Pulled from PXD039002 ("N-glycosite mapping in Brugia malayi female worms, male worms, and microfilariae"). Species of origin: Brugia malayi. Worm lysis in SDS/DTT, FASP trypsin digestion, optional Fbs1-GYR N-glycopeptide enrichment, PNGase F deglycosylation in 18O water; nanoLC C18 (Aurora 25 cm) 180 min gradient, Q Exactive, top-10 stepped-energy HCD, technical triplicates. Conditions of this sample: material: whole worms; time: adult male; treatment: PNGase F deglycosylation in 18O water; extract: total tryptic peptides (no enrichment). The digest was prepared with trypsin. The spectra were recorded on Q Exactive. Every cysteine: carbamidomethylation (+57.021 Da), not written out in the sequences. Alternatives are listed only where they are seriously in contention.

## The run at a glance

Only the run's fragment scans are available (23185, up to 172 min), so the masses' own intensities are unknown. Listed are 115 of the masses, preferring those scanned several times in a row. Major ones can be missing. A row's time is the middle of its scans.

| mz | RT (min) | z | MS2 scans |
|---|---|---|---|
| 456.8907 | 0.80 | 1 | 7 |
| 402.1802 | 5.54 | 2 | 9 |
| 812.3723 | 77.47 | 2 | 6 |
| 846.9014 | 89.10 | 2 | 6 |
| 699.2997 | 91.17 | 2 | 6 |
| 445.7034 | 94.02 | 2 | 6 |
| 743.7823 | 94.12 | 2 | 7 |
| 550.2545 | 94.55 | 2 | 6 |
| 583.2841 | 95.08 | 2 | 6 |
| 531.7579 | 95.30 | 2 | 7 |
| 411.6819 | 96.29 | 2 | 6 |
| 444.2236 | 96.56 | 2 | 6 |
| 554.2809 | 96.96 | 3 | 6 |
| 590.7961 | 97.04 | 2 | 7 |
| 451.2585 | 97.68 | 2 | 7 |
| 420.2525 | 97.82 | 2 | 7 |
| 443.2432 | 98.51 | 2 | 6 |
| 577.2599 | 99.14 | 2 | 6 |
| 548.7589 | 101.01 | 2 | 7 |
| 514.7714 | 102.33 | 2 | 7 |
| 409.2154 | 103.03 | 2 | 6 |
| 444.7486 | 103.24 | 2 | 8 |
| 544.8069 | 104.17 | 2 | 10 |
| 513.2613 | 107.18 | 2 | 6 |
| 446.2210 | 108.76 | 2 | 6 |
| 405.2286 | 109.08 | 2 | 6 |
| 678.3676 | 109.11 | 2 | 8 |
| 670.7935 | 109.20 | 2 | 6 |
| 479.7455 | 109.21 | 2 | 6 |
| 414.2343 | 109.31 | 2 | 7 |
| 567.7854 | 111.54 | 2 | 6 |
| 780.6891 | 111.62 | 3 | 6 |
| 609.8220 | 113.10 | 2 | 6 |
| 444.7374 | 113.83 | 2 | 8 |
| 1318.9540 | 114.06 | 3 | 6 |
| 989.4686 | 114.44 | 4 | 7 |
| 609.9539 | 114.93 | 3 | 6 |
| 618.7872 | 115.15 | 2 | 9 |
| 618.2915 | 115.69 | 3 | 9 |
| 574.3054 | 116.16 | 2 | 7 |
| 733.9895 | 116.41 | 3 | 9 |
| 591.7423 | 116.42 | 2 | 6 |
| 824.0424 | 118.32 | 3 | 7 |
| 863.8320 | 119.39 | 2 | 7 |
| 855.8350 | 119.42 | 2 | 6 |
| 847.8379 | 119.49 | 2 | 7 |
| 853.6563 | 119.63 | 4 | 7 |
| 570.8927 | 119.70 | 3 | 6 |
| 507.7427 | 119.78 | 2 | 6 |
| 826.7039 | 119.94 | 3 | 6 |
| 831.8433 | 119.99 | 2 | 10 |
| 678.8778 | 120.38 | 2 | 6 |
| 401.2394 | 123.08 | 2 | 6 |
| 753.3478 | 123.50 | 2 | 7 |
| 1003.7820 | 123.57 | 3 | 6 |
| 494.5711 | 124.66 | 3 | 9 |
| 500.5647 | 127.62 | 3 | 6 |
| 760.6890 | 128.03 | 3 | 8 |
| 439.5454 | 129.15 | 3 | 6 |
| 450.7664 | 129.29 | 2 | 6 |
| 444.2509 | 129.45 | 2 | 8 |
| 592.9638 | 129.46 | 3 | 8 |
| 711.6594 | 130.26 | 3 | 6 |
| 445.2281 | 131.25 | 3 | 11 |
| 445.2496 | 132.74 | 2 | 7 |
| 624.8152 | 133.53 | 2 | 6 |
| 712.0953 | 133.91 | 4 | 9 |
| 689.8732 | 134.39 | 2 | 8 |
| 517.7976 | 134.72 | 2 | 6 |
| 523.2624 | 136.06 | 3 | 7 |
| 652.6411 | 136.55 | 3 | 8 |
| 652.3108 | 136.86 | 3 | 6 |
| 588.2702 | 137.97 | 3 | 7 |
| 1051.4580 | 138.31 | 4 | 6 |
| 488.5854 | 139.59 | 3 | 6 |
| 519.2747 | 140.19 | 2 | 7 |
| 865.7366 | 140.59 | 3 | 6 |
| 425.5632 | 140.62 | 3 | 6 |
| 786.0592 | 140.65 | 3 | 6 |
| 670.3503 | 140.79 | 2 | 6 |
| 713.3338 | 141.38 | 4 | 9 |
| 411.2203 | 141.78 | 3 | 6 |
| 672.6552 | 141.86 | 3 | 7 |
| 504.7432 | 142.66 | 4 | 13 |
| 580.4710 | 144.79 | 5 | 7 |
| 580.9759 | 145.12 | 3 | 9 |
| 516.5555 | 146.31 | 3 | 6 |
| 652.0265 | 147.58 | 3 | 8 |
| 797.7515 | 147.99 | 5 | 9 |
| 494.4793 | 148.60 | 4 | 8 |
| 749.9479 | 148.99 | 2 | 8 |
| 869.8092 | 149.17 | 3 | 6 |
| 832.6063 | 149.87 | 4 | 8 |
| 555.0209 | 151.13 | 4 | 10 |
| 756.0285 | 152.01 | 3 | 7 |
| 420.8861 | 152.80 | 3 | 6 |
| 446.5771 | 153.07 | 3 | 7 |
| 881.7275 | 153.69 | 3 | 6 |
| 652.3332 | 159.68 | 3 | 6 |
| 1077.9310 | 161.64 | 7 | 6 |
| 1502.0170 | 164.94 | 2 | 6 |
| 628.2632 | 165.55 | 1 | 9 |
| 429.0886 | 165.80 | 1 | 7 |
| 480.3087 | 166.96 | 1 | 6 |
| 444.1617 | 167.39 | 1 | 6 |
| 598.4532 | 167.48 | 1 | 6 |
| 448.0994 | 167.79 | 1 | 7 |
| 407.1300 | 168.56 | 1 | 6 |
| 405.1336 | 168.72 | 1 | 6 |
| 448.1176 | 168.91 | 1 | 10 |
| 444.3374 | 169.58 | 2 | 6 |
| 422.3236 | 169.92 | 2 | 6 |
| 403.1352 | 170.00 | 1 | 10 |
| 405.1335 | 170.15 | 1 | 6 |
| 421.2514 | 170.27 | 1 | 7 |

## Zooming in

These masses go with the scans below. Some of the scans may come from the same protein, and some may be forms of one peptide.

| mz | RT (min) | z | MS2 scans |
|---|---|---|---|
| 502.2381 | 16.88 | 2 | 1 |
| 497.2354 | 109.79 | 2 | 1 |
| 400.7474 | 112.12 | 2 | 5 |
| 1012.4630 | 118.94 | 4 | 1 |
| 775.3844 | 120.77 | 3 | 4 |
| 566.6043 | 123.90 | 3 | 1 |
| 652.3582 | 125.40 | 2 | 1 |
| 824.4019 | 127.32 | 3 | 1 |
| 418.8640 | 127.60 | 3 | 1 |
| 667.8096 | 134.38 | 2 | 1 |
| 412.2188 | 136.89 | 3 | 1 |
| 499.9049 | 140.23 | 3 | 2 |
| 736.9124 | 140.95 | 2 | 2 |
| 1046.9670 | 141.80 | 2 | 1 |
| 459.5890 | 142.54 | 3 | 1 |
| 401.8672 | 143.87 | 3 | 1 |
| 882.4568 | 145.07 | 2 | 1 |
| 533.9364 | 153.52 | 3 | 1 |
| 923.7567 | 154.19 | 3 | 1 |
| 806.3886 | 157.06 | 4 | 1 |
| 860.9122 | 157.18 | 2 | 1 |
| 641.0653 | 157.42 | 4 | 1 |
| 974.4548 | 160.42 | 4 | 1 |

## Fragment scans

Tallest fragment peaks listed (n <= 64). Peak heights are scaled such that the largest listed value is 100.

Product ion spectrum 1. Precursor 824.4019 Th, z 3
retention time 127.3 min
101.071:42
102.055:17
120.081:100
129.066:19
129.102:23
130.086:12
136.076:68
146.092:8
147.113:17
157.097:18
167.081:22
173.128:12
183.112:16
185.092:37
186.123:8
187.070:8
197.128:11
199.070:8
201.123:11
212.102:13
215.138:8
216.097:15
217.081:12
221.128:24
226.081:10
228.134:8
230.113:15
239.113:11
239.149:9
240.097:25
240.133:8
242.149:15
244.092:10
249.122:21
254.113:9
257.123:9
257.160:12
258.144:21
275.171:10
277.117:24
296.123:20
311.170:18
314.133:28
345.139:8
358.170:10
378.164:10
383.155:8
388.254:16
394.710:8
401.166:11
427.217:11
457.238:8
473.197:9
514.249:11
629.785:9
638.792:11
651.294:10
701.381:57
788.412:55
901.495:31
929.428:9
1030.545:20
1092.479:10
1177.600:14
Interpreted peaks:
m/z 101.071: immonium Q
m/z 102.055: immonium E
m/z 120.081: immonium F
m/z 129.102: y1-18
m/z 130.086: y1-17
m/z 136.076: immonium Y
m/z 147.113: y1
m/z 157.097: int. SP-28
m/z 167.081: int. SP-18
m/z 173.128: a2
m/z 183.112: b2-18
m/z 185.092: int. SP
m/z 199.070: int. SE-18
m/z 201.123: b2
m/z 212.102: int. TQ-18
m/z 216.097: int. TN
m/z 217.081: int. SE
m/z 221.128: int. TF-28
m/z 226.081: int. NE-18
m/z 230.113: int. TQ
m/z 242.149: int. LQ
m/z 244.092: int. NE
m/z 249.122: int. TF
m/z 257.123: int. QQ
m/z 257.160: y2-18
m/z 258.144: y2-17
m/z 275.171: y2
m/z 277.117: int. FE
m/z 296.123: int. PSE-18
m/z 311.170: b3-18
m/z 314.133: int. PSE
m/z 345.139: int. TNE
m/z 358.170: int. TQQ
m/z 378.164: int. TFE
m/z 388.254: y3
m/z 394.710: y7^2
m/z 401.166: int. SPSE
m/z 427.217: int. EISP
m/z 457.238: b4
m/z 473.197: int. QTNE
m/z 701.381: y6
m/z 788.412: y7
m/z 901.495: y8
m/z 929.428: b8
m/z 1030.545: y9
m/z 1177.600: y10
First choice: VTQQTNEQYTTFEISPSELQK
Chance of being right: 99%
Source protein: GMP reductase (bma-gmpr-1, A0A0K0JBQ6)

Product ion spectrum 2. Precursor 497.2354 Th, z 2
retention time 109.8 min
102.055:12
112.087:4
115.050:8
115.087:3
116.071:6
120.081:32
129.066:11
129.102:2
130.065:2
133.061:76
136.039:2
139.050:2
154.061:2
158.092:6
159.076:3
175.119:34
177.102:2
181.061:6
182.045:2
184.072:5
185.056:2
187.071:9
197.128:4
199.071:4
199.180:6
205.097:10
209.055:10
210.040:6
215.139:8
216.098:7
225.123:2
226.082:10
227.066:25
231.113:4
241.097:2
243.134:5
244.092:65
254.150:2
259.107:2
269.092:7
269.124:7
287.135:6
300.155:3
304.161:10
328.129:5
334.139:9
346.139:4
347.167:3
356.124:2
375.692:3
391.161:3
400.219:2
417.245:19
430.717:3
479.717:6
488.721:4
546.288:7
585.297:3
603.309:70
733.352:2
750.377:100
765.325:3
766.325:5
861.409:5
Interpreted peaks:
m/z 102.055: immonium E
m/z 112.087: immonium R-17
m/z 120.081: immonium F
m/z 158.092: y1-17
m/z 159.076: int. GE-28
m/z 175.119: y1
m/z 177.102: int. FG-28
m/z 187.071: int. GE
m/z 205.097: int. FG
m/z 215.139: int. EI-28
m/z 216.098: a2
m/z 225.123: int. EI-18
m/z 226.082: b2-18
m/z 227.066: b2-17
m/z 243.134: int. EI
m/z 244.092: b2
m/z 287.135: y2-17
m/z 300.155: int. GEI
m/z 304.161: y2
m/z 334.139: int. FGE
m/z 375.692: y6^2
m/z 391.161: b3
m/z 400.219: y3-17
m/z 417.245: y3
m/z 430.717: y7-18^2
m/z 488.721: precursor-17^2
m/z 546.288: y4
m/z 585.297: y5-18
m/z 603.309: y5
m/z 733.352: y6-17
m/z 750.377: y6
m/z 861.409: y7-17
First choice: DQFGEIER
Chance of being right: 99%
Source protein: SHSP domain-containing protein (Bma-hsp-17, A0A4E9FM50)

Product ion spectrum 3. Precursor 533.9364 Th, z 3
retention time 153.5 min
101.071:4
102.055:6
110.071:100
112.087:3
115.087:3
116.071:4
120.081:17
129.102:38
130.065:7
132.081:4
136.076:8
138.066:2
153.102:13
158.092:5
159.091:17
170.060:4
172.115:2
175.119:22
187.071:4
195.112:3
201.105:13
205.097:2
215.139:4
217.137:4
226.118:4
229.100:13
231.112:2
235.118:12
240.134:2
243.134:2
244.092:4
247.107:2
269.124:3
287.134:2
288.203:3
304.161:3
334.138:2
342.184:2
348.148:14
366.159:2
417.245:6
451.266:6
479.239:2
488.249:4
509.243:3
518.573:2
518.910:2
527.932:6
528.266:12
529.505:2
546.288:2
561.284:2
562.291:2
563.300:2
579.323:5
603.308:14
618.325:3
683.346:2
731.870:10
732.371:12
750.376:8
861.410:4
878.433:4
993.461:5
Compared with scan 2, the neutral mass is about 606.33 Da heavier. Shared peaks include scan 2's y1, y2, y3, y4, y5 and y6.
Interpreted peaks:
m/z 101.071: immonium Q
m/z 102.055: immonium E
m/z 110.071: immonium H
m/z 112.087: immonium R-17
m/z 120.081: immonium F
m/z 158.092: y1-17
m/z 175.119: y1
m/z 187.071: int. GE
m/z 201.105: int. PM-28
m/z 205.097: int. FG
m/z 215.139: int. EI-28
m/z 229.100: int. PM
m/z 235.118: b2
m/z 243.134: int. EI
m/z 244.092: int. DQ
m/z 287.134: y2-17
m/z 304.161: y2
m/z 334.138: int. FGE
m/z 342.184: int. PMI
m/z 348.148: b3-18
m/z 366.159: b3
m/z 417.245: y3
m/z 479.239: b4
m/z 488.249: y12^3
m/z 527.932: precursor-18^3
m/z 546.288: y4
m/z 561.284: y9^2
m/z 603.308: y5
m/z 683.346: y11^2
m/z 731.870: y12^2
m/z 732.371: y6-18
m/z 750.376: y6
m/z 861.410: y7-17
m/z 878.433: y7
m/z 993.461: y8
First choice: HPMIKDQFGEIER
Chance of being right: 99%
Source protein: SHSP domain-containing protein (Bma-hsp-17, A0A4E9FM50)

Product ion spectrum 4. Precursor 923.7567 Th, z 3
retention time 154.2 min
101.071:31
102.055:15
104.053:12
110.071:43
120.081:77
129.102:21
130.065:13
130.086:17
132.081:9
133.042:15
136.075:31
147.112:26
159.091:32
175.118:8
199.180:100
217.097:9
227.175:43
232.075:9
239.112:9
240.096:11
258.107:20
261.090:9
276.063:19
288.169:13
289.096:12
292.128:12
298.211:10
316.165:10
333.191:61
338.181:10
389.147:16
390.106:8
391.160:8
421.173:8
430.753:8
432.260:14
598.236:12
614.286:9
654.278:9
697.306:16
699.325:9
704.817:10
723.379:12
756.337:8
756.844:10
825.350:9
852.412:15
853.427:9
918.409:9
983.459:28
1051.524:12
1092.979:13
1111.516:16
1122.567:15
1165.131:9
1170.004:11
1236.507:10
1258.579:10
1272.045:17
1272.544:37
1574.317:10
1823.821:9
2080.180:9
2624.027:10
Interpreted peaks:
m/z 101.071: immonium Q
m/z 102.055: immonium E
m/z 104.053: immonium M
m/z 110.071: immonium H
m/z 120.081: immonium F
m/z 129.102: y1-18
m/z 130.086: y1-17
m/z 133.042: immonium C(cam)
m/z 136.075: immonium Y
m/z 147.112: y1
m/z 159.091: immonium W
m/z 199.180: a2
m/z 227.175: b2
m/z 232.075: int. AC
m/z 239.112: int. TH
m/z 240.096: int. EQ-18
m/z 258.107: int. EQ
m/z 261.090: int. ME
m/z 276.063: int. CD
m/z 289.096: int. CQ
m/z 292.128: int. QY
m/z 298.211: b3
m/z 316.165: y2-17
m/z 333.191: y2
m/z 338.181: int. THV
m/z 389.147: int. QME
m/z 390.106: int. NCD
m/z 391.160: int. DFQ
m/z 432.260: y3
m/z 723.379: y5
m/z 756.337: b14^2
m/z 756.844: b14^2 M+1
m/z 852.412: y6
m/z 983.459: y7
m/z 1051.524: b10
m/z 1111.516: y8
m/z 1122.567: b11
m/z 1258.579: y9
m/z 1272.045: y21^2
m/z 1272.544: y21^2 M+1
First choice: LLACQTHVGAANCDFQMEQYVWK
Chance of being right: 99%
Source protein: Small ribosomal subunit protein uS2 (Bm1_41245, A8Q2H5)

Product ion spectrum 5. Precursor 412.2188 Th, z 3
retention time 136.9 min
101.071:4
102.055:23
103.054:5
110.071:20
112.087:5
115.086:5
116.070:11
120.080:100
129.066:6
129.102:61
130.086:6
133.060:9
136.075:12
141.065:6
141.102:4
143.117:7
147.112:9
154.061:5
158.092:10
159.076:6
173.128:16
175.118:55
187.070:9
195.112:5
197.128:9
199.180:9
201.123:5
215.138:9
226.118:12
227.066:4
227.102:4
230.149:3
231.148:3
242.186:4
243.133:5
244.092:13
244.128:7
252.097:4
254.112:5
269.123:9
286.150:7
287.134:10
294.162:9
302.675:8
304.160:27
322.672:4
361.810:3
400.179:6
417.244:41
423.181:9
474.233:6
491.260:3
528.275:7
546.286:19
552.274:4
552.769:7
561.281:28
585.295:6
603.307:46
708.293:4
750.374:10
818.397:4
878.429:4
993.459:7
Against scan 2, this peptide measures about 241.18 Da heavier. Recurring here: that scan's y1, y2, y3, y4, y5 and y6.
Interpreted peaks:
m/z 101.071: immonium Q
m/z 102.055: immonium E
m/z 112.087: immonium R-17
m/z 120.080: immonium F
m/z 158.092: y1-17
m/z 159.076: int. GE-28
m/z 175.118: y1
m/z 187.070: int. GE
m/z 215.138: int. EI-28
m/z 242.186: b2
m/z 243.133: int. EI
m/z 244.092: int. DQ
m/z 244.128: int. KD
m/z 286.150: y2-18
m/z 287.134: y2-17
m/z 304.160: y2
m/z 417.244: y3
m/z 528.275: y4-18
m/z 546.286: y4
m/z 552.274: y9-18^2
m/z 552.769: y9-17^2
m/z 561.281: y9^2
m/z 585.295: y5-18
m/z 603.307: y5
m/z 750.374: y6
m/z 818.397: b7
m/z 878.429: y7
m/z 993.459: y8
First choice: IKDQFGEIER
Chance of being right: 99%
Source protein: SHSP domain-containing protein (Bma-hsp-17, A0A4E9FM50)

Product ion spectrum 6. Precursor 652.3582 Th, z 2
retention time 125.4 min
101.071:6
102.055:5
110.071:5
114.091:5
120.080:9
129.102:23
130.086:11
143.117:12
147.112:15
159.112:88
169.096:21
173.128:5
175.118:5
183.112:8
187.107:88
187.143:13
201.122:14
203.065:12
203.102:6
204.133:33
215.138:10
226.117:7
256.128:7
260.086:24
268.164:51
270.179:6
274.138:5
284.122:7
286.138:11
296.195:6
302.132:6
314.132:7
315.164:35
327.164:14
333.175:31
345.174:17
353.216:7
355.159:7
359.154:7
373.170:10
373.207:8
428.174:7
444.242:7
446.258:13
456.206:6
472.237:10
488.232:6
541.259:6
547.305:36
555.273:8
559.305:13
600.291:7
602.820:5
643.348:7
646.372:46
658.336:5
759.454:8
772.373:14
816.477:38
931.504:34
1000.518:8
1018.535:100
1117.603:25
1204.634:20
Interpreted peaks:
m/z 102.055: immonium E
m/z 129.102: y1-18
m/z 130.086: y1-17
m/z 147.112: y1
m/z 159.112: a2
m/z 169.096: b2-18
m/z 173.128: int. VT-28
m/z 183.112: int. VT-18
m/z 187.107: b2
m/z 187.143: int. TI-28
m/z 201.122: int. VT
m/z 203.065: int. SD
m/z 204.133: y2
m/z 215.138: int. TI
m/z 256.128: int. SVS-18
m/z 260.086: int. SDG
m/z 268.164: b3-18
m/z 270.179: int. GIV
m/z 274.138: int. SVS
m/z 284.122: int. VSD-18
m/z 286.138: int. DGI
m/z 302.132: int. VSD
m/z 315.164: y3-18
m/z 333.175: y3
m/z 359.154: int. VSDG
m/z 373.170: int. SDGI
m/z 373.207: b4
m/z 446.258: y4
m/z 488.232: b5
m/z 547.305: y5
m/z 559.305: y11^2
m/z 602.820: y12^2
m/z 643.348: precursor-18^2
m/z 646.372: y6
m/z 658.336: b7
m/z 759.454: y7
m/z 816.477: y8
m/z 931.504: y9
m/z 1000.518: y10-18
m/z 1018.535: y10
m/z 1117.603: y11
m/z 1204.634: y12
First choice: VSVSDGIVTIEGK
Chance of being right: 99%
Source protein: SHSP domain-containing protein (Bma-hsp-17, A0A4E9FM50)

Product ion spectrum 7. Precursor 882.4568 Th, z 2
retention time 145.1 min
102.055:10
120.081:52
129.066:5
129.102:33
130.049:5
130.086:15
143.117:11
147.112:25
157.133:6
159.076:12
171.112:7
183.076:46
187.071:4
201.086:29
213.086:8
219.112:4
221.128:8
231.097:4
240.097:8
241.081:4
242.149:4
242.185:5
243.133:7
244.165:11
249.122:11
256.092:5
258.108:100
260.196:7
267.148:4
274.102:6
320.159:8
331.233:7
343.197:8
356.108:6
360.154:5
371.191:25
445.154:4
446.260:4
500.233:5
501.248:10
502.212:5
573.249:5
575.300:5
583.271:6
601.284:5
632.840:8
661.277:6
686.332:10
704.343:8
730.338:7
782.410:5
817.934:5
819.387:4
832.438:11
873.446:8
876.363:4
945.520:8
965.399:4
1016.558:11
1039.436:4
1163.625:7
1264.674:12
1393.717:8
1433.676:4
Interpreted peaks:
m/z 102.055: a1
m/z 120.081: immonium F
m/z 129.066: int. AG
m/z 129.102: y1-18
m/z 130.049: b1
m/z 130.086: y1-17
m/z 143.117: int. GL-28
m/z 147.112: y1
m/z 159.076: int. DA-28
m/z 171.112: int. GL
m/z 183.076: b2-18
m/z 187.071: int. DA
m/z 201.086: b2
m/z 213.086: int. ET-18
m/z 219.112: int. FA
m/z 221.128: int. TF-28
m/z 231.097: int. ET
m/z 240.097: b3-18
m/z 242.149: int. AGL
m/z 242.185: y2-18
m/z 243.133: int. LE
m/z 249.122: int. TF
m/z 258.108: b3
m/z 260.196: y2
m/z 320.159: int. TFA
m/z 331.233: y3
m/z 343.197: a4
m/z 371.191: b4
m/z 445.154: int. EEDA
m/z 446.260: y4
m/z 500.233: b5
m/z 502.212: int. KEED
m/z 575.300: y5
m/z 583.271: b6-18
m/z 601.284: b6
m/z 632.840: y11^2
m/z 686.332: y6-18
m/z 704.343: y6
m/z 730.338: b7-18
m/z 782.410: y14^2
m/z 817.934: y15^2
m/z 819.387: b8
m/z 832.438: y7
m/z 873.446: precursor-18^2
m/z 945.520: y8
m/z 1016.558: y9
m/z 1163.625: y10
m/z 1264.674: y11
m/z 1393.717: y12
m/z 1433.676: b13
First choice: [+42.0106]-SAGLETFALKEEDAIK
Chance of being right: 99%
Source protein: Small ribosomal subunit protein uS2 (Bm1_41245, A8Q2H5)

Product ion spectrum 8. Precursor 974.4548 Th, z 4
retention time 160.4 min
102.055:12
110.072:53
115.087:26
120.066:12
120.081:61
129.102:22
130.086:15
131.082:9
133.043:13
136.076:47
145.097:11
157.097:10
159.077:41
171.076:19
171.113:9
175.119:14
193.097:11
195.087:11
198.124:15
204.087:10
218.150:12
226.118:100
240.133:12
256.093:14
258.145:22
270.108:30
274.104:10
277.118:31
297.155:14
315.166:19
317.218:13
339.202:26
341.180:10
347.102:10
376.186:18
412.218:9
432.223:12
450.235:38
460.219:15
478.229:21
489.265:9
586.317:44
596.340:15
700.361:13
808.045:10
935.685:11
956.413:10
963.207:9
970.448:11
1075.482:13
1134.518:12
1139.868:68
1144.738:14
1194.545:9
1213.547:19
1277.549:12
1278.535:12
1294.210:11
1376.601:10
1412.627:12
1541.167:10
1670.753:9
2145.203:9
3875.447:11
Interpreted peaks:
m/z 102.055: immonium E
m/z 110.072: immonium H
m/z 129.102: y1-18
m/z 130.086: y1-17
m/z 131.082: a2
m/z 133.043: immonium C(cam)
m/z 136.076: immonium Y
m/z 159.077: b2
m/z 218.150: y2
m/z 240.133: b3-18
m/z 258.145: b3
m/z 270.108: int. PGD
m/z 297.155: b4-18
m/z 315.166: b4
m/z 317.218: y3
m/z 339.202: int. PQL
m/z 347.102: int. CAD
m/z 450.235: a5
m/z 460.219: b5-18
m/z 478.229: b5
m/z 489.265: y5
m/z 586.317: y6
m/z 596.340: int. PQLSAV
m/z 700.361: y7
m/z 1075.482: y11
m/z 1139.868: y34^3
m/z 1277.549: y13
m/z 1376.601: y14
First choice: TGVGYPQLSAVLECADAAHGLN[+0.9840]GHVVSDGGCTNPGDVAK
Chance of being right: 60%
Source protein: GMP reductase (bma-gmpr-1, A0A0K0JBQ6), if the peptide is right

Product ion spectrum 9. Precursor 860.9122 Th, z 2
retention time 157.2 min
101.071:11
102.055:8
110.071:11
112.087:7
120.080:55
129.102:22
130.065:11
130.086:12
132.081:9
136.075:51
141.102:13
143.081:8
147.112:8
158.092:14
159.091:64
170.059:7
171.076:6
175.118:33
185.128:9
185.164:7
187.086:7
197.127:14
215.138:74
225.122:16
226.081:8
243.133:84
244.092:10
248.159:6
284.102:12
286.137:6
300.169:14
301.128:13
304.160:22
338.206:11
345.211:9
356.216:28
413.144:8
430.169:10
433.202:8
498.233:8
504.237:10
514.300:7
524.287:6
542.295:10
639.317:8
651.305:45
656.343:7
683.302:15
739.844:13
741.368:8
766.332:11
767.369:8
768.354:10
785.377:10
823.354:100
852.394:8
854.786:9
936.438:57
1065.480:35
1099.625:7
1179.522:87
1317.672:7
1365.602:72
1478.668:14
Interpreted peaks:
m/z 102.055: a1
m/z 112.087: immonium R-17
m/z 120.080: immonium F
m/z 158.092: y1-17
m/z 159.091: immonium W
m/z 175.118: y1
m/z 215.138: a2
m/z 225.122: b2-18
m/z 226.081: int. NE-18
m/z 243.133: b2
m/z 244.092: int. NE
m/z 286.137: int. IGD
m/z 300.169: int. IW
m/z 301.128: int. WN
m/z 304.160: y2
m/z 338.206: b3-18
m/z 356.216: b3
m/z 430.169: int. WNE
m/z 433.202: y3
m/z 504.237: y4
m/z 514.300: a4
m/z 524.287: b4-18
m/z 542.295: b4
m/z 639.317: b5-17
m/z 651.305: y5
m/z 656.343: b5
m/z 683.302: y11^2
m/z 739.844: y12^2
m/z 766.332: y6
m/z 767.369: b6-18
m/z 768.354: b6-17
m/z 785.377: b6
m/z 823.354: y7
m/z 852.394: precursor-17^2
m/z 936.438: y8
m/z 1065.480: y9
m/z 1179.522: y10
m/z 1365.602: y11
First choice: ELIWNEIGDFAEER
Chance of being right: 99%
Source protein: mitogen-activated protein kinase (Bma-pmk-1, A0A0K0J2R4)

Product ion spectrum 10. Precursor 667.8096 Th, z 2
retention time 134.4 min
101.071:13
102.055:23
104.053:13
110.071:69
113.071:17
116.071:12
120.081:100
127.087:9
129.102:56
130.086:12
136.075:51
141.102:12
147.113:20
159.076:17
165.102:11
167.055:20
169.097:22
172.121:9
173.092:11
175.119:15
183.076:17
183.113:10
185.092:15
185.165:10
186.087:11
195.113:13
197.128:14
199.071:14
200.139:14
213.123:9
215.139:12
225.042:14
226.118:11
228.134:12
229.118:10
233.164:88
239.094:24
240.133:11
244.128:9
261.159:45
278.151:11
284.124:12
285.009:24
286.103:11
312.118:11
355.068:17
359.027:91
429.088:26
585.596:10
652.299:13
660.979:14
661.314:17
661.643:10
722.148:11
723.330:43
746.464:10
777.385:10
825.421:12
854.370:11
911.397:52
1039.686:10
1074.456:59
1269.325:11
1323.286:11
Interpreted peaks:
m/z 104.053: immonium M
m/z 120.081: immonium F
m/z 129.102: y1-18
m/z 130.086: y1-17
m/z 136.075: immonium Y
m/z 147.113: y1
m/z 233.164: a2
m/z 261.159: b2
m/z 278.151: y2
m/z 652.299: y6
m/z 723.330: y7
m/z 854.370: y8
m/z 911.397: y9
m/z 1074.456: y10
First choice: LFYGMASDTAMK
Chance of being right: 99%
Source protein: GMP reductase (bma-gmpr-1, A0A0K0JBQ6)

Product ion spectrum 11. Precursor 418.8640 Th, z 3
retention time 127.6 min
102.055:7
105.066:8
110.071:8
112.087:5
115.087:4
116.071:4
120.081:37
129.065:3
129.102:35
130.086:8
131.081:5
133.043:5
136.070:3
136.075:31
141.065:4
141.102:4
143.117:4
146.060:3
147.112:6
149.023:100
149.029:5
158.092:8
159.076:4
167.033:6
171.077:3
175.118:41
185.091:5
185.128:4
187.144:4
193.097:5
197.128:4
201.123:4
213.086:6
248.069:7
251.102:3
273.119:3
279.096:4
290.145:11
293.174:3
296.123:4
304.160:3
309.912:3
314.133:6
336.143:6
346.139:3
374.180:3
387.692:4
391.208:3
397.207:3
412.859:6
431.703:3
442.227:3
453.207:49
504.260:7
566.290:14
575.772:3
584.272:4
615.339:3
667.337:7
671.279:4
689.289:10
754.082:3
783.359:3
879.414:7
Interpreted peaks:
m/z 112.087: immonium R-17
m/z 133.043: immonium C(cam)
m/z 136.075: immonium Y
m/z 158.092: y1-17
m/z 175.118: y1
m/z 248.069: b2
m/z 273.119: y2-17
m/z 290.145: y2
m/z 296.123: int. PDT-18
m/z 314.133: int. PDT
m/z 336.143: b6-18^2
m/z 412.859: precursor-18^3
m/z 431.703: y7-17^2
m/z 442.227: int. KPDT
m/z 453.207: y3
m/z 504.260: y8^2
m/z 566.290: y4
m/z 584.272: y9^2
m/z 667.337: y5
m/z 671.279: b6-18
m/z 689.289: b6
m/z 879.414: y7
First choice: SCKPDTLYDR
Chance of being right: 99%
Source protein: Bm10358 (Bm10358, A0A0J9XY23)

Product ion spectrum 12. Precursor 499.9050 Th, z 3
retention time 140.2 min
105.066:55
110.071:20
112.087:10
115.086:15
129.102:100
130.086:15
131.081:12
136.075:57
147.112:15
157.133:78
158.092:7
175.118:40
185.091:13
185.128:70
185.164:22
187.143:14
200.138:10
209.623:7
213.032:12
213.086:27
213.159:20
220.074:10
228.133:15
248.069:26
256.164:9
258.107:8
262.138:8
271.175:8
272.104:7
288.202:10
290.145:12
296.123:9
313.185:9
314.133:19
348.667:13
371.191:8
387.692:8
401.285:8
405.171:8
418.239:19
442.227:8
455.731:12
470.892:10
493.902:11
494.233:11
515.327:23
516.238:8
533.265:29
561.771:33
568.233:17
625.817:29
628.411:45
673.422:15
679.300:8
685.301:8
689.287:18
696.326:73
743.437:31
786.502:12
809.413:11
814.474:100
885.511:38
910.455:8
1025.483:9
Compared with scan 11, this peptide measures about 243.12 Da heavier. The peaks in common include scan 11's b2 and b6. Shifted by that mass: scan 11's y1 to 418.239 (y3 here), y2 to 533.265 (y4 here), y3 to 696.326 (y5 here), y4 to 809.413 (y6 here), y5 to 910.455 (y7 here).
Interpreted peaks:
m/z 112.087: immonium R-17
m/z 129.102: y1-18
m/z 130.086: y1-17
m/z 136.075: immonium Y
m/z 147.112: y1
m/z 209.623: y3^2
m/z 220.074: a2
m/z 248.069: b2
m/z 262.138: y2
m/z 296.123: int. PDT-18
m/z 314.133: int. PDT
m/z 348.667: y5^2
m/z 418.239: y3
m/z 442.227: int. KPDT
m/z 455.731: y7^2
m/z 470.892: y11^3
m/z 493.902: precursor-18^3
m/z 494.233: precursor-18^3 M+1
m/z 516.238: y4-17
m/z 533.265: y4
m/z 561.771: y9^2
m/z 625.817: y10^2
m/z 679.300: y5-17
m/z 689.287: b6
m/z 696.326: y5
m/z 809.413: y6
m/z 910.455: y7
m/z 1025.483: y8
First choice: SCKPDTLYDRDK
Chance of being right: 99%
Source protein: Bm10358 (Bm10358, A0A0J9XY23)

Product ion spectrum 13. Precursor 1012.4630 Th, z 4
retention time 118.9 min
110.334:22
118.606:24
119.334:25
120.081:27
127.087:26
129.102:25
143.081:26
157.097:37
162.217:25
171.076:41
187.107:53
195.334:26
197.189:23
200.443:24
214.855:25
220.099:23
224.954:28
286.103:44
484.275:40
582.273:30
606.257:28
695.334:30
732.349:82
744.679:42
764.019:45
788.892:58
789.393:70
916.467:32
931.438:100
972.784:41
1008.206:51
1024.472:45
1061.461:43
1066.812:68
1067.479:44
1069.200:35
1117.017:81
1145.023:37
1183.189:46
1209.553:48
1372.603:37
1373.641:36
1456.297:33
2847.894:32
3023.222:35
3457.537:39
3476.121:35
Interpreted peaks: no assignments
First choice: no reliable match

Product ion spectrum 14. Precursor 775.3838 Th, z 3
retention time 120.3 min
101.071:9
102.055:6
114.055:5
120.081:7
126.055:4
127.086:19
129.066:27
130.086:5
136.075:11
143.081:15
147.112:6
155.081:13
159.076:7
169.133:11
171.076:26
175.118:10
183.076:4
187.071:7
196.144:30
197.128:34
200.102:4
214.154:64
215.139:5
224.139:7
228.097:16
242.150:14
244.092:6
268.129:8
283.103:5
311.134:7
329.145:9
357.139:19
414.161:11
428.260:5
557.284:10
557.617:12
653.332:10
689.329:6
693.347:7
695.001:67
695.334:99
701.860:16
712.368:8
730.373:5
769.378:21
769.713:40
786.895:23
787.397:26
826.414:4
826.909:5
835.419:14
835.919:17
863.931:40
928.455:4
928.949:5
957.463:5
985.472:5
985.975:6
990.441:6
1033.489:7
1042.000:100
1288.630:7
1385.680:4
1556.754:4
Interpreted peaks: no assignments
First choice: unassigned

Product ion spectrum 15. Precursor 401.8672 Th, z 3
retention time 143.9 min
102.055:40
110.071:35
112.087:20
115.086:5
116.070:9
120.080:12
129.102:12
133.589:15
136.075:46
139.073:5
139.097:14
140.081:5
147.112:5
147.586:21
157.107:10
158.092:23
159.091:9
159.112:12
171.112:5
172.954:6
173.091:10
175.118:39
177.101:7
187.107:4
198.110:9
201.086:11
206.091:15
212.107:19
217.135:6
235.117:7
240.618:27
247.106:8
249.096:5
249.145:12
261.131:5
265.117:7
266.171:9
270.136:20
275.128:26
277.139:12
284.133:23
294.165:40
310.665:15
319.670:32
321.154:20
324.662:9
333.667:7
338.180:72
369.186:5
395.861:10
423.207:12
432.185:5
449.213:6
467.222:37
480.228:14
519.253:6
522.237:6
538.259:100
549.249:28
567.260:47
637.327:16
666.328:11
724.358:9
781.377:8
Interpreted peaks:
m/z 102.055: immonium E
m/z 110.071: immonium H
m/z 112.087: immonium R-17
m/z 136.075: immonium Y
m/z 139.073: b2-17^2
m/z 147.586: b2^2
m/z 157.107: y1-18
m/z 158.092: y1-17
m/z 159.112: int. SV-28
m/z 171.112: int. VA
m/z 173.091: int. AE-28
m/z 175.118: y1
m/z 187.107: int. SV
m/z 201.086: int. AE
m/z 212.107: b3^2
m/z 240.618: b4^2
m/z 261.131: y7^3
m/z 266.171: a2
m/z 275.128: b5-18^2
m/z 277.139: b2-17
m/z 284.133: b5^2
m/z 294.165: b2
m/z 321.154: y2-17
m/z 324.662: b6-18^2
m/z 333.667: b6^2
m/z 338.180: y2
m/z 369.186: b7^2
m/z 395.861: precursor-18^3
m/z 423.207: b3
m/z 449.213: y3-18
m/z 467.222: y3
m/z 480.228: b4
m/z 538.259: y4
m/z 549.249: b5-18
m/z 567.260: b5
m/z 637.327: y5
m/z 666.328: b6
m/z 724.358: y6
m/z 781.377: y7
First choice: RHEGSVAEYR
Chance of being right: 99%
Source protein: GMP reductase (bma-gmpr-1, A0A0K0JBQ6)

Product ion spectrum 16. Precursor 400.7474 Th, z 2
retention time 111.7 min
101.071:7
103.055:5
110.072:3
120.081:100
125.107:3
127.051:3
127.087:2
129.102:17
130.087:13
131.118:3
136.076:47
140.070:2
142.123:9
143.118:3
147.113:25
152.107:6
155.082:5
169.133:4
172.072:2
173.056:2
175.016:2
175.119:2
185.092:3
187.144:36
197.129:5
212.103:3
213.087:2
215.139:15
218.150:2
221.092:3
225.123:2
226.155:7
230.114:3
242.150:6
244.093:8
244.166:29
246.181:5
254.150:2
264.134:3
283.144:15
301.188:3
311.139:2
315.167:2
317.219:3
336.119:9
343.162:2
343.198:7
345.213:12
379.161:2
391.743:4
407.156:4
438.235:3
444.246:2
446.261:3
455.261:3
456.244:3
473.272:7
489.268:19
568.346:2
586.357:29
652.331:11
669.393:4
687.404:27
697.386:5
Interpreted peaks:
m/z 101.071: immonium Q
m/z 129.102: y1-18
m/z 130.087: y1-17
m/z 147.113: y1
m/z 187.144: a2
m/z 197.129: b2-18
m/z 215.139: b2
m/z 226.155: y2-18
m/z 244.166: y2
m/z 343.198: int. TIQ
m/z 345.213: y3
m/z 391.743: precursor-18^2
m/z 444.246: int. TIQT
m/z 455.261: y4-18
m/z 456.244: y4-17
m/z 473.272: y4
m/z 568.346: y5-18
m/z 586.357: y5
m/z 669.393: y6-18
m/z 687.404: y6
First choice: LTIQTPK
Chance of being right: 99%
Source protein: SHSP domain-containing protein (Bma-hsp-17, A0A4E9FM50)

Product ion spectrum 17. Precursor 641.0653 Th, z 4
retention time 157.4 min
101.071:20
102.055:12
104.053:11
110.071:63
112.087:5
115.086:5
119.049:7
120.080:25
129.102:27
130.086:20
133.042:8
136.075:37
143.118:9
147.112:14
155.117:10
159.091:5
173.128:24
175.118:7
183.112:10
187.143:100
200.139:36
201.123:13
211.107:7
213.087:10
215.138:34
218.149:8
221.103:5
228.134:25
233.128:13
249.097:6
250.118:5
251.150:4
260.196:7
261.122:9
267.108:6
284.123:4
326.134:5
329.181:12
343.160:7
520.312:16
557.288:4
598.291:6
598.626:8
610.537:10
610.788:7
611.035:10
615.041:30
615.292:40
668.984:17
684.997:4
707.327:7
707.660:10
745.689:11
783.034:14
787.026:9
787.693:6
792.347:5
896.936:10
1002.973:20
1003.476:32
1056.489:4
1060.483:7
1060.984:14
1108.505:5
Interpreted peaks:
m/z 102.055: immonium E
m/z 104.053: immonium M
m/z 110.071: immonium H
m/z 112.087: immonium R-17
m/z 129.102: y1-18
m/z 130.086: y1-17
m/z 136.075: immonium Y
m/z 147.112: y1
m/z 187.143: a2
m/z 200.139: int. LN-28
m/z 213.087: int. DP
m/z 215.138: b2
m/z 228.134: int. LN
m/z 233.128: int. PY-28
m/z 249.097: int. EH-18
m/z 260.196: y2
m/z 261.122: int. PY
m/z 267.108: int. EH
m/z 329.181: b3
m/z 343.160: int. NLD
m/z 520.312: y4
m/z 557.288: b5
m/z 598.291: y15^3
m/z 598.626: y15^3 M+1
m/z 668.984: y17^3
m/z 707.327: y18^3
m/z 707.660: y18^3 M+1
m/z 783.034: y20^3
m/z 896.936: y15^2
m/z 1002.973: y17^2
m/z 1003.476: y17^2 M+1
m/z 1060.483: y18^2
m/z 1060.984: b19-18^2
m/z 1108.505: y19-17^2
First choice: TLNLDPDYRPTASEAMEHPYLK
Chance of being right: 90%
Source protein: mitogen-activated protein kinase (Bma-pmk-1, A0A0K0J2R4)

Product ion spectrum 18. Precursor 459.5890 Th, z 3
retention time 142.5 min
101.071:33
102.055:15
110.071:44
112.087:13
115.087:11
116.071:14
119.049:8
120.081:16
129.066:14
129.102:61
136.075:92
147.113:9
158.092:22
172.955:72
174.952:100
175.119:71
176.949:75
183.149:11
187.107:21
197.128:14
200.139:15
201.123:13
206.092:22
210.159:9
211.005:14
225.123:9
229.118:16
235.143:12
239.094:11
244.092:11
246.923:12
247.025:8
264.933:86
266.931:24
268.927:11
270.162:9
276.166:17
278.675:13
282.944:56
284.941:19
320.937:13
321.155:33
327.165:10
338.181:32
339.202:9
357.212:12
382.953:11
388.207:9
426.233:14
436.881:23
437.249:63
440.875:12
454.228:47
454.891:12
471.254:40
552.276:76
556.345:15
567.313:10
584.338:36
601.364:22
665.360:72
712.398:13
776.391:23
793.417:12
Interpreted peaks:
m/z 101.071: immonium Q
m/z 102.055: immonium E
m/z 112.087: immonium R-17
m/z 136.075: immonium Y
m/z 158.092: y1-17
m/z 175.119: y1
m/z 210.159: b2-18
m/z 321.155: y2-17
m/z 338.181: y2
m/z 339.202: b3-18
m/z 357.212: b3
m/z 388.207: y6-18^2
m/z 437.249: y3
m/z 454.228: b4-17
m/z 471.254: b4
m/z 552.276: y4
m/z 556.345: a5
m/z 567.313: b5-17
m/z 584.338: b5
m/z 665.360: y5
m/z 712.398: b6
m/z 776.391: y6-17
m/z 793.417: y6
First choice: KVENIQLDVYR
Chance of being right: 99%
Source protein: BMA-DNJ-7, isoform a (Bma-dnj-7, A0A0I9N506)

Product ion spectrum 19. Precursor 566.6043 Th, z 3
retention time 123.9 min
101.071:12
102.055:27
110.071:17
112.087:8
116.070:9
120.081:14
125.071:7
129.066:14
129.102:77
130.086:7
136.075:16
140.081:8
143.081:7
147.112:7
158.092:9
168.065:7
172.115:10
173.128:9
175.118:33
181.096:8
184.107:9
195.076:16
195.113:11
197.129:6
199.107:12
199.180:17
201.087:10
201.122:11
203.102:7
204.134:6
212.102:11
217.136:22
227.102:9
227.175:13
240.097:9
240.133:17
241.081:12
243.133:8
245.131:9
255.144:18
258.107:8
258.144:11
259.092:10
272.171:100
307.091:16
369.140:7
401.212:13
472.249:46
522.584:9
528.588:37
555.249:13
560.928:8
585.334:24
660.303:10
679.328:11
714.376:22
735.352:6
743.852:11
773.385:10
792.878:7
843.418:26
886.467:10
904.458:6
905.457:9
Interpreted peaks:
m/z 101.071: immonium Q
m/z 102.055: immonium E
m/z 112.087: immonium R-17
m/z 158.092: y1-17
m/z 175.118: y1
m/z 184.107: a2
m/z 195.076: b2-17
m/z 212.102: b2
m/z 255.144: y2-17
m/z 272.171: y2
m/z 401.212: y3
m/z 472.249: y4
m/z 528.588: y13^3
m/z 560.928: precursor-17^3
m/z 585.334: y5
m/z 679.328: y11^2
m/z 714.376: y6
m/z 743.852: y12^2
m/z 843.418: y7
First choice: NPEEQEKEELAEPR
Chance of being right: 99%
Source protein: Small ribosomal subunit protein uS2 (Bm1_41245, A8Q2H5)

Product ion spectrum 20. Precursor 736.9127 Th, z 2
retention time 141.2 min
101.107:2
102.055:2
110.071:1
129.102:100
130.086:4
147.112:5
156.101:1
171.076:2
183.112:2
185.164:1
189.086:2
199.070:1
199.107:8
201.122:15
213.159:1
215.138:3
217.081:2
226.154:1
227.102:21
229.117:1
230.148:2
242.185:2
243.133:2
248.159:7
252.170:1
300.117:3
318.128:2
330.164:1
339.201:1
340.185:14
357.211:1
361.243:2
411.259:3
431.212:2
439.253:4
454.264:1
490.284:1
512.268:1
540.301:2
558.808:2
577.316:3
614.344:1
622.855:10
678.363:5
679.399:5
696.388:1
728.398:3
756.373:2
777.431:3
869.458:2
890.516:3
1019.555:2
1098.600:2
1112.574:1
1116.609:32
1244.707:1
Interpreted peaks:
m/z 101.107: immonium K
m/z 102.055: immonium E
m/z 129.102: y1-18
m/z 130.086: y1-17
m/z 147.112: y1
m/z 171.076: int. TS-18
m/z 185.164: int. LV-28
m/z 189.086: int. TS
m/z 199.070: int. SE-18
m/z 199.107: int. PE-28
m/z 201.122: a2
m/z 213.159: int. LV
m/z 215.138: int. LT
m/z 217.081: int. SE
m/z 226.154: int. KP
m/z 227.102: int. PE
m/z 229.117: b2
m/z 230.148: y2-18
m/z 242.185: int. IK
m/z 243.133: int. EL
m/z 248.159: y2
m/z 300.117: int. TSE-18
m/z 318.128: int. TSE
m/z 330.164: int. SEL
m/z 339.201: b3-18
m/z 340.185: b3-17
m/z 357.211: b3
m/z 361.243: y3
m/z 431.212: int. TSEL
m/z 439.253: int. PELV
m/z 454.264: b4
m/z 490.284: y4
m/z 540.301: int. PELVT
m/z 558.808: y10^2
m/z 577.316: y5
m/z 614.344: y11-17^2
m/z 622.855: y11^2
m/z 678.363: y6
m/z 679.399: y12^2
m/z 696.388: b6
m/z 728.398: precursor-17^2
m/z 777.431: y7
m/z 890.516: y8
m/z 1019.555: y9
m/z 1098.600: y10-18
m/z 1112.574: b10
m/z 1116.609: y10
m/z 1244.707: y11
First choice: DIKPELVTSELTK
Chance of being right: 99%
Source protein: SHSP domain-containing protein (Bma-hsp-17, A0A4E9FM50)

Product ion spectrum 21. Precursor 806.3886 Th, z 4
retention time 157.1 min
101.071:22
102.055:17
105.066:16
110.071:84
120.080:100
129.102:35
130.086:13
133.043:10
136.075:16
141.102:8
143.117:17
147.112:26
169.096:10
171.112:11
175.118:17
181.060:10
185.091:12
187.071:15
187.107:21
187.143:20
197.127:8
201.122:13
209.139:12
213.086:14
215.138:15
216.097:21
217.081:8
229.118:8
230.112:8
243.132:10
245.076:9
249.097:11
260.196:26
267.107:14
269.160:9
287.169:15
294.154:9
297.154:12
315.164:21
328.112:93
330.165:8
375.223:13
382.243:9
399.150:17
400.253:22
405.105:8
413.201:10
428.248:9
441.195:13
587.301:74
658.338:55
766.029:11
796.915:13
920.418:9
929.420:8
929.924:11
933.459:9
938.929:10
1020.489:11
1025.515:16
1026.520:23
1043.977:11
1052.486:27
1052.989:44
Interpreted peaks:
m/z 101.071: immonium Q
m/z 102.055: immonium E
m/z 110.071: immonium H
m/z 120.080: immonium F
m/z 129.102: y1-18
m/z 130.086: y1-17
m/z 136.075: immonium Y
m/z 141.102: int. AP-28
m/z 143.117: a2
m/z 147.112: y1
m/z 169.096: int. AP
m/z 171.112: b2
m/z 185.091: int. PD-28
m/z 187.071: int. GE
m/z 187.107: int. SV
m/z 187.143: int. IT-28
m/z 197.127: int. IT-18
m/z 201.122: int. VT
m/z 213.086: int. PD
m/z 215.138: int. IT
m/z 216.097: int. SQ
m/z 217.081: int. TD
m/z 229.118: int. ID
m/z 243.132: int. EI
m/z 245.076: int. DE
m/z 249.097: int. EH-18
m/z 260.196: y2
m/z 267.107: int. EH
m/z 287.169: a4
m/z 294.154: y5^2
m/z 297.154: b4-18
m/z 315.164: b4
m/z 328.112: int. PDD
m/z 330.165: int. ITD
m/z 375.223: y3
m/z 399.150: int. APDD
m/z 400.253: a5
m/z 428.248: b5
m/z 441.195: int. PDDL
m/z 587.301: y5
m/z 658.338: y6
m/z 929.420: b18-18^2
m/z 929.924: b18-18^2 M+1
m/z 933.459: y8
m/z 1020.489: y9
m/z 1052.486: b20^2
m/z 1052.989: b20^2 M+1
First choice: LGSGIGEITDTDEHYSVTIDVSQFAPDDLK
Chance of being right: 90%
Source protein: SHSP domain-containing protein (Bma-hsp-17, A0A4E9FM50)

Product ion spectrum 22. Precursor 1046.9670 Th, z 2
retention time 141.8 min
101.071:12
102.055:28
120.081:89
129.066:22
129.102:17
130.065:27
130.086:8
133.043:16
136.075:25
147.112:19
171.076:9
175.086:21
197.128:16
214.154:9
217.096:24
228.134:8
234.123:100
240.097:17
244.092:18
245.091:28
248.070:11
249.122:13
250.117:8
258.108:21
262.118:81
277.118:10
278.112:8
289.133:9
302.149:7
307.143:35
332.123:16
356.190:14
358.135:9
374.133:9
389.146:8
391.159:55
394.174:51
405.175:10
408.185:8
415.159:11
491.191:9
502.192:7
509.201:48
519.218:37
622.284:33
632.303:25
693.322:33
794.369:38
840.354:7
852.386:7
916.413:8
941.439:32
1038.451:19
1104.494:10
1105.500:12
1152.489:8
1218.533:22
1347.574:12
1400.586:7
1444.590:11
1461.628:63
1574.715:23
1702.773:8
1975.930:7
Interpreted peaks:
m/z 101.071: immonium Q
m/z 102.055: immonium E
m/z 120.081: immonium F
m/z 129.102: y1-18
m/z 130.086: y1-17
m/z 133.043: immonium C(cam)
m/z 136.075: immonium Y
m/z 147.112: y1
m/z 228.134: int. IN
m/z 234.123: a2
m/z 240.097: int. EQ-18
m/z 244.092: int. NE
m/z 245.091: b2-17
m/z 248.070: int. SC
m/z 249.122: int. FT
m/z 250.117: int. NY-28
m/z 258.108: int. EQ
m/z 262.118: b2
m/z 277.118: int. FE
m/z 278.112: int. NY
m/z 289.133: y2-18
m/z 307.143: y2
m/z 356.190: int. QIN
m/z 358.135: int. NEN
m/z 374.133: b3-17
m/z 391.159: b3
m/z 394.174: y3
m/z 405.175: int. FEQ
m/z 491.191: y4-18
m/z 502.192: b4-17
m/z 509.201: y4
m/z 519.218: b4
m/z 622.284: y5
m/z 632.303: b5
m/z 693.322: y6
m/z 794.369: y7
m/z 916.413: y15^2
m/z 941.439: y8
m/z 1038.451: precursor-17^2
m/z 1104.494: y9
m/z 1105.500: y9 M+1
m/z 1152.489: b9
m/z 1218.533: y10
m/z 1347.574: y11
m/z 1444.590: y12-17
m/z 1461.628: y12
m/z 1574.715: y13
m/z 1702.773: y14
First choice: NFEQINENYFTALDSCK
Chance of being right: 99%
Source protein: Bm10358 (Bm10358, A0A0J9XY23)

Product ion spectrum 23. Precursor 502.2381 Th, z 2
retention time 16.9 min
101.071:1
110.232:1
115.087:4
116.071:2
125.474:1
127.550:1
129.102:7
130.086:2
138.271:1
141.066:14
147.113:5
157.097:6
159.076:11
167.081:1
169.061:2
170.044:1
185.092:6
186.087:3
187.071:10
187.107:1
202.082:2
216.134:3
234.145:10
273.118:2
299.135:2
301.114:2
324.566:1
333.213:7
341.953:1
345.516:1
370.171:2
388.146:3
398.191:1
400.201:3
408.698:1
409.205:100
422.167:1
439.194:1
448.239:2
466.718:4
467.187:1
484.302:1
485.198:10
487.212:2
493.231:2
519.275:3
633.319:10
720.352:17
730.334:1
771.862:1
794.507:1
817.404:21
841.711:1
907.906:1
Interpreted peaks:
m/z 129.102: y1-18
m/z 130.086: y1-17
m/z 147.113: y1
m/z 157.097: int. PS-28
m/z 159.076: a2
m/z 167.081: int. PS-18
m/z 169.061: b2-18
m/z 185.092: int. PS
m/z 186.087: int. NA
m/z 187.071: b2
m/z 187.107: int. VS
m/z 202.082: int. SN
m/z 216.134: y2-18
m/z 234.145: y2
m/z 273.118: int. SNA
m/z 299.135: int. PSN
m/z 301.114: int. NAD
m/z 333.213: y3
m/z 370.171: int. PSNA
m/z 388.146: int. SNAD
m/z 400.201: y8-18^2
m/z 409.205: y8^2
m/z 448.239: y4
m/z 466.718: y9^2
m/z 467.187: b5-18
m/z 485.198: b5
m/z 493.231: precursor-18^2
m/z 519.275: y5
m/z 633.319: y6
m/z 720.352: y7
m/z 817.404: y8
First choice: ADPSNADVSK
Chance of being right: 99%
Source protein: BMA-DNJ-7, isoform a (Bma-dnj-7, A0A0I9N506)

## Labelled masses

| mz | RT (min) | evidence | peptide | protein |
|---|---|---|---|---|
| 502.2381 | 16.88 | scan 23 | ADPSNADVSK | Bma-dnj-7 |
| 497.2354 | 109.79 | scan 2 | DQFGEIER | Bma-hsp-17 |
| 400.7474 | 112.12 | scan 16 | LTIQTPK | Bma-hsp-17 |
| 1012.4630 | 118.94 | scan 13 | no label | - |
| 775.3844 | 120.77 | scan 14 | no label | - |
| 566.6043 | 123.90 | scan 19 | NPEEQEKEELAEPR | Bm1_41245 |
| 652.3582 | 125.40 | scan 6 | VSVSDGIVTIEGK | Bma-hsp-17 |
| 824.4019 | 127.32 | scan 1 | VTQQTNEQYTTFEISPSELQK | bma-gmpr-1 |
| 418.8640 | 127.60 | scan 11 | SCKPDTLYDR | Bm10358 (A0A0J9XY23) |
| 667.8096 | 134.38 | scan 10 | LFYGMASDTAMK | bma-gmpr-1 |
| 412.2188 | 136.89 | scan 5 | IKDQFGEIER | Bma-hsp-17 |
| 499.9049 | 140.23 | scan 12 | SCKPDTLYDRDK | Bm10358 (A0A0J9XY23) |
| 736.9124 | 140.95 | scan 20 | DIKPELVTSELTK | Bma-hsp-17 |
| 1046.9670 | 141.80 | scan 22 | NFEQINENYFTALDSCK | Bm10358 (A0A0J9XY23) |
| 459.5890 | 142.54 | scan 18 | KVENIQLDVYR | Bma-dnj-7 |
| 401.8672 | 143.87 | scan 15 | RHEGSVAEYR | bma-gmpr-1 |
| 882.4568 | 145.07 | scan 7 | [+42.0106]-SAGLETFALKEEDAIK | Bm1_41245 |
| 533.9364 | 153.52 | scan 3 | HPMIKDQFGEIER | Bma-hsp-17 |
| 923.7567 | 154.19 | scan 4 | LLACQTHVGAANCDFQMEQYVWK | Bm1_41245 |
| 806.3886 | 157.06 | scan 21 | LGSGIGEITDTDEHYSVTIDVSQFAPDDLK | Bma-hsp-17 |
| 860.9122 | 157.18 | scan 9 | ELIWNEIGDFAEER | Bma-pmk-1 |
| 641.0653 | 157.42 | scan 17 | TLNLDPDYRPTASEAMEHPYLK | Bma-pmk-1 |
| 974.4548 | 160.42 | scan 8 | TGVGYPQLSAVLECADAAHGLN[+0.9840]GHVVSDGGCTNPGDVAK (uncertain) | bma-gmpr-1, if the peptide is right |

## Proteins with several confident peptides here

- Scans 1, 10 and 15: 3 peptides of GMP reductase (bma-gmpr-1, A0A0K0JBQ6). These scans cover residues 268-289 and 339-359 of its 364 residues. Scan 8 may belong here too.
- Scans 2, 3, 5, 6, 16, 20 and 21: 7 peptides of SHSP domain-containing protein (Bma-hsp-17, A0A4E9FM50). These scans cover residues 57-112, 123-135 and 139-145 of its 162 residues.
- Scans 4, 7 and 19: 3 peptides of Small ribosomal subunit protein uS2 (Bm1_41245, A8Q2H5). These scans cover residues 2-40 and 211-224 of its 301 residues.
- Scans 9 and 17: 2 peptides of mitogen-activated protein kinase (Bma-pmk-1, A0A0K0J2R4). These scans cover residues 291-312 and 341-354 of its 369 residues.
- Scans 11, 12 and 22: 3 peptides of Bm10358 (Bm10358, A0A0J9XY23). These scans cover residues 65-81 and 170-181 of its 216 residues.
- Scans 18 and 23: 2 peptides of BMA-DNJ-7, isoform a (Bma-dnj-7, A0A0I9N506). These scans cover residues 142-151 and 305-315 of its 515 residues.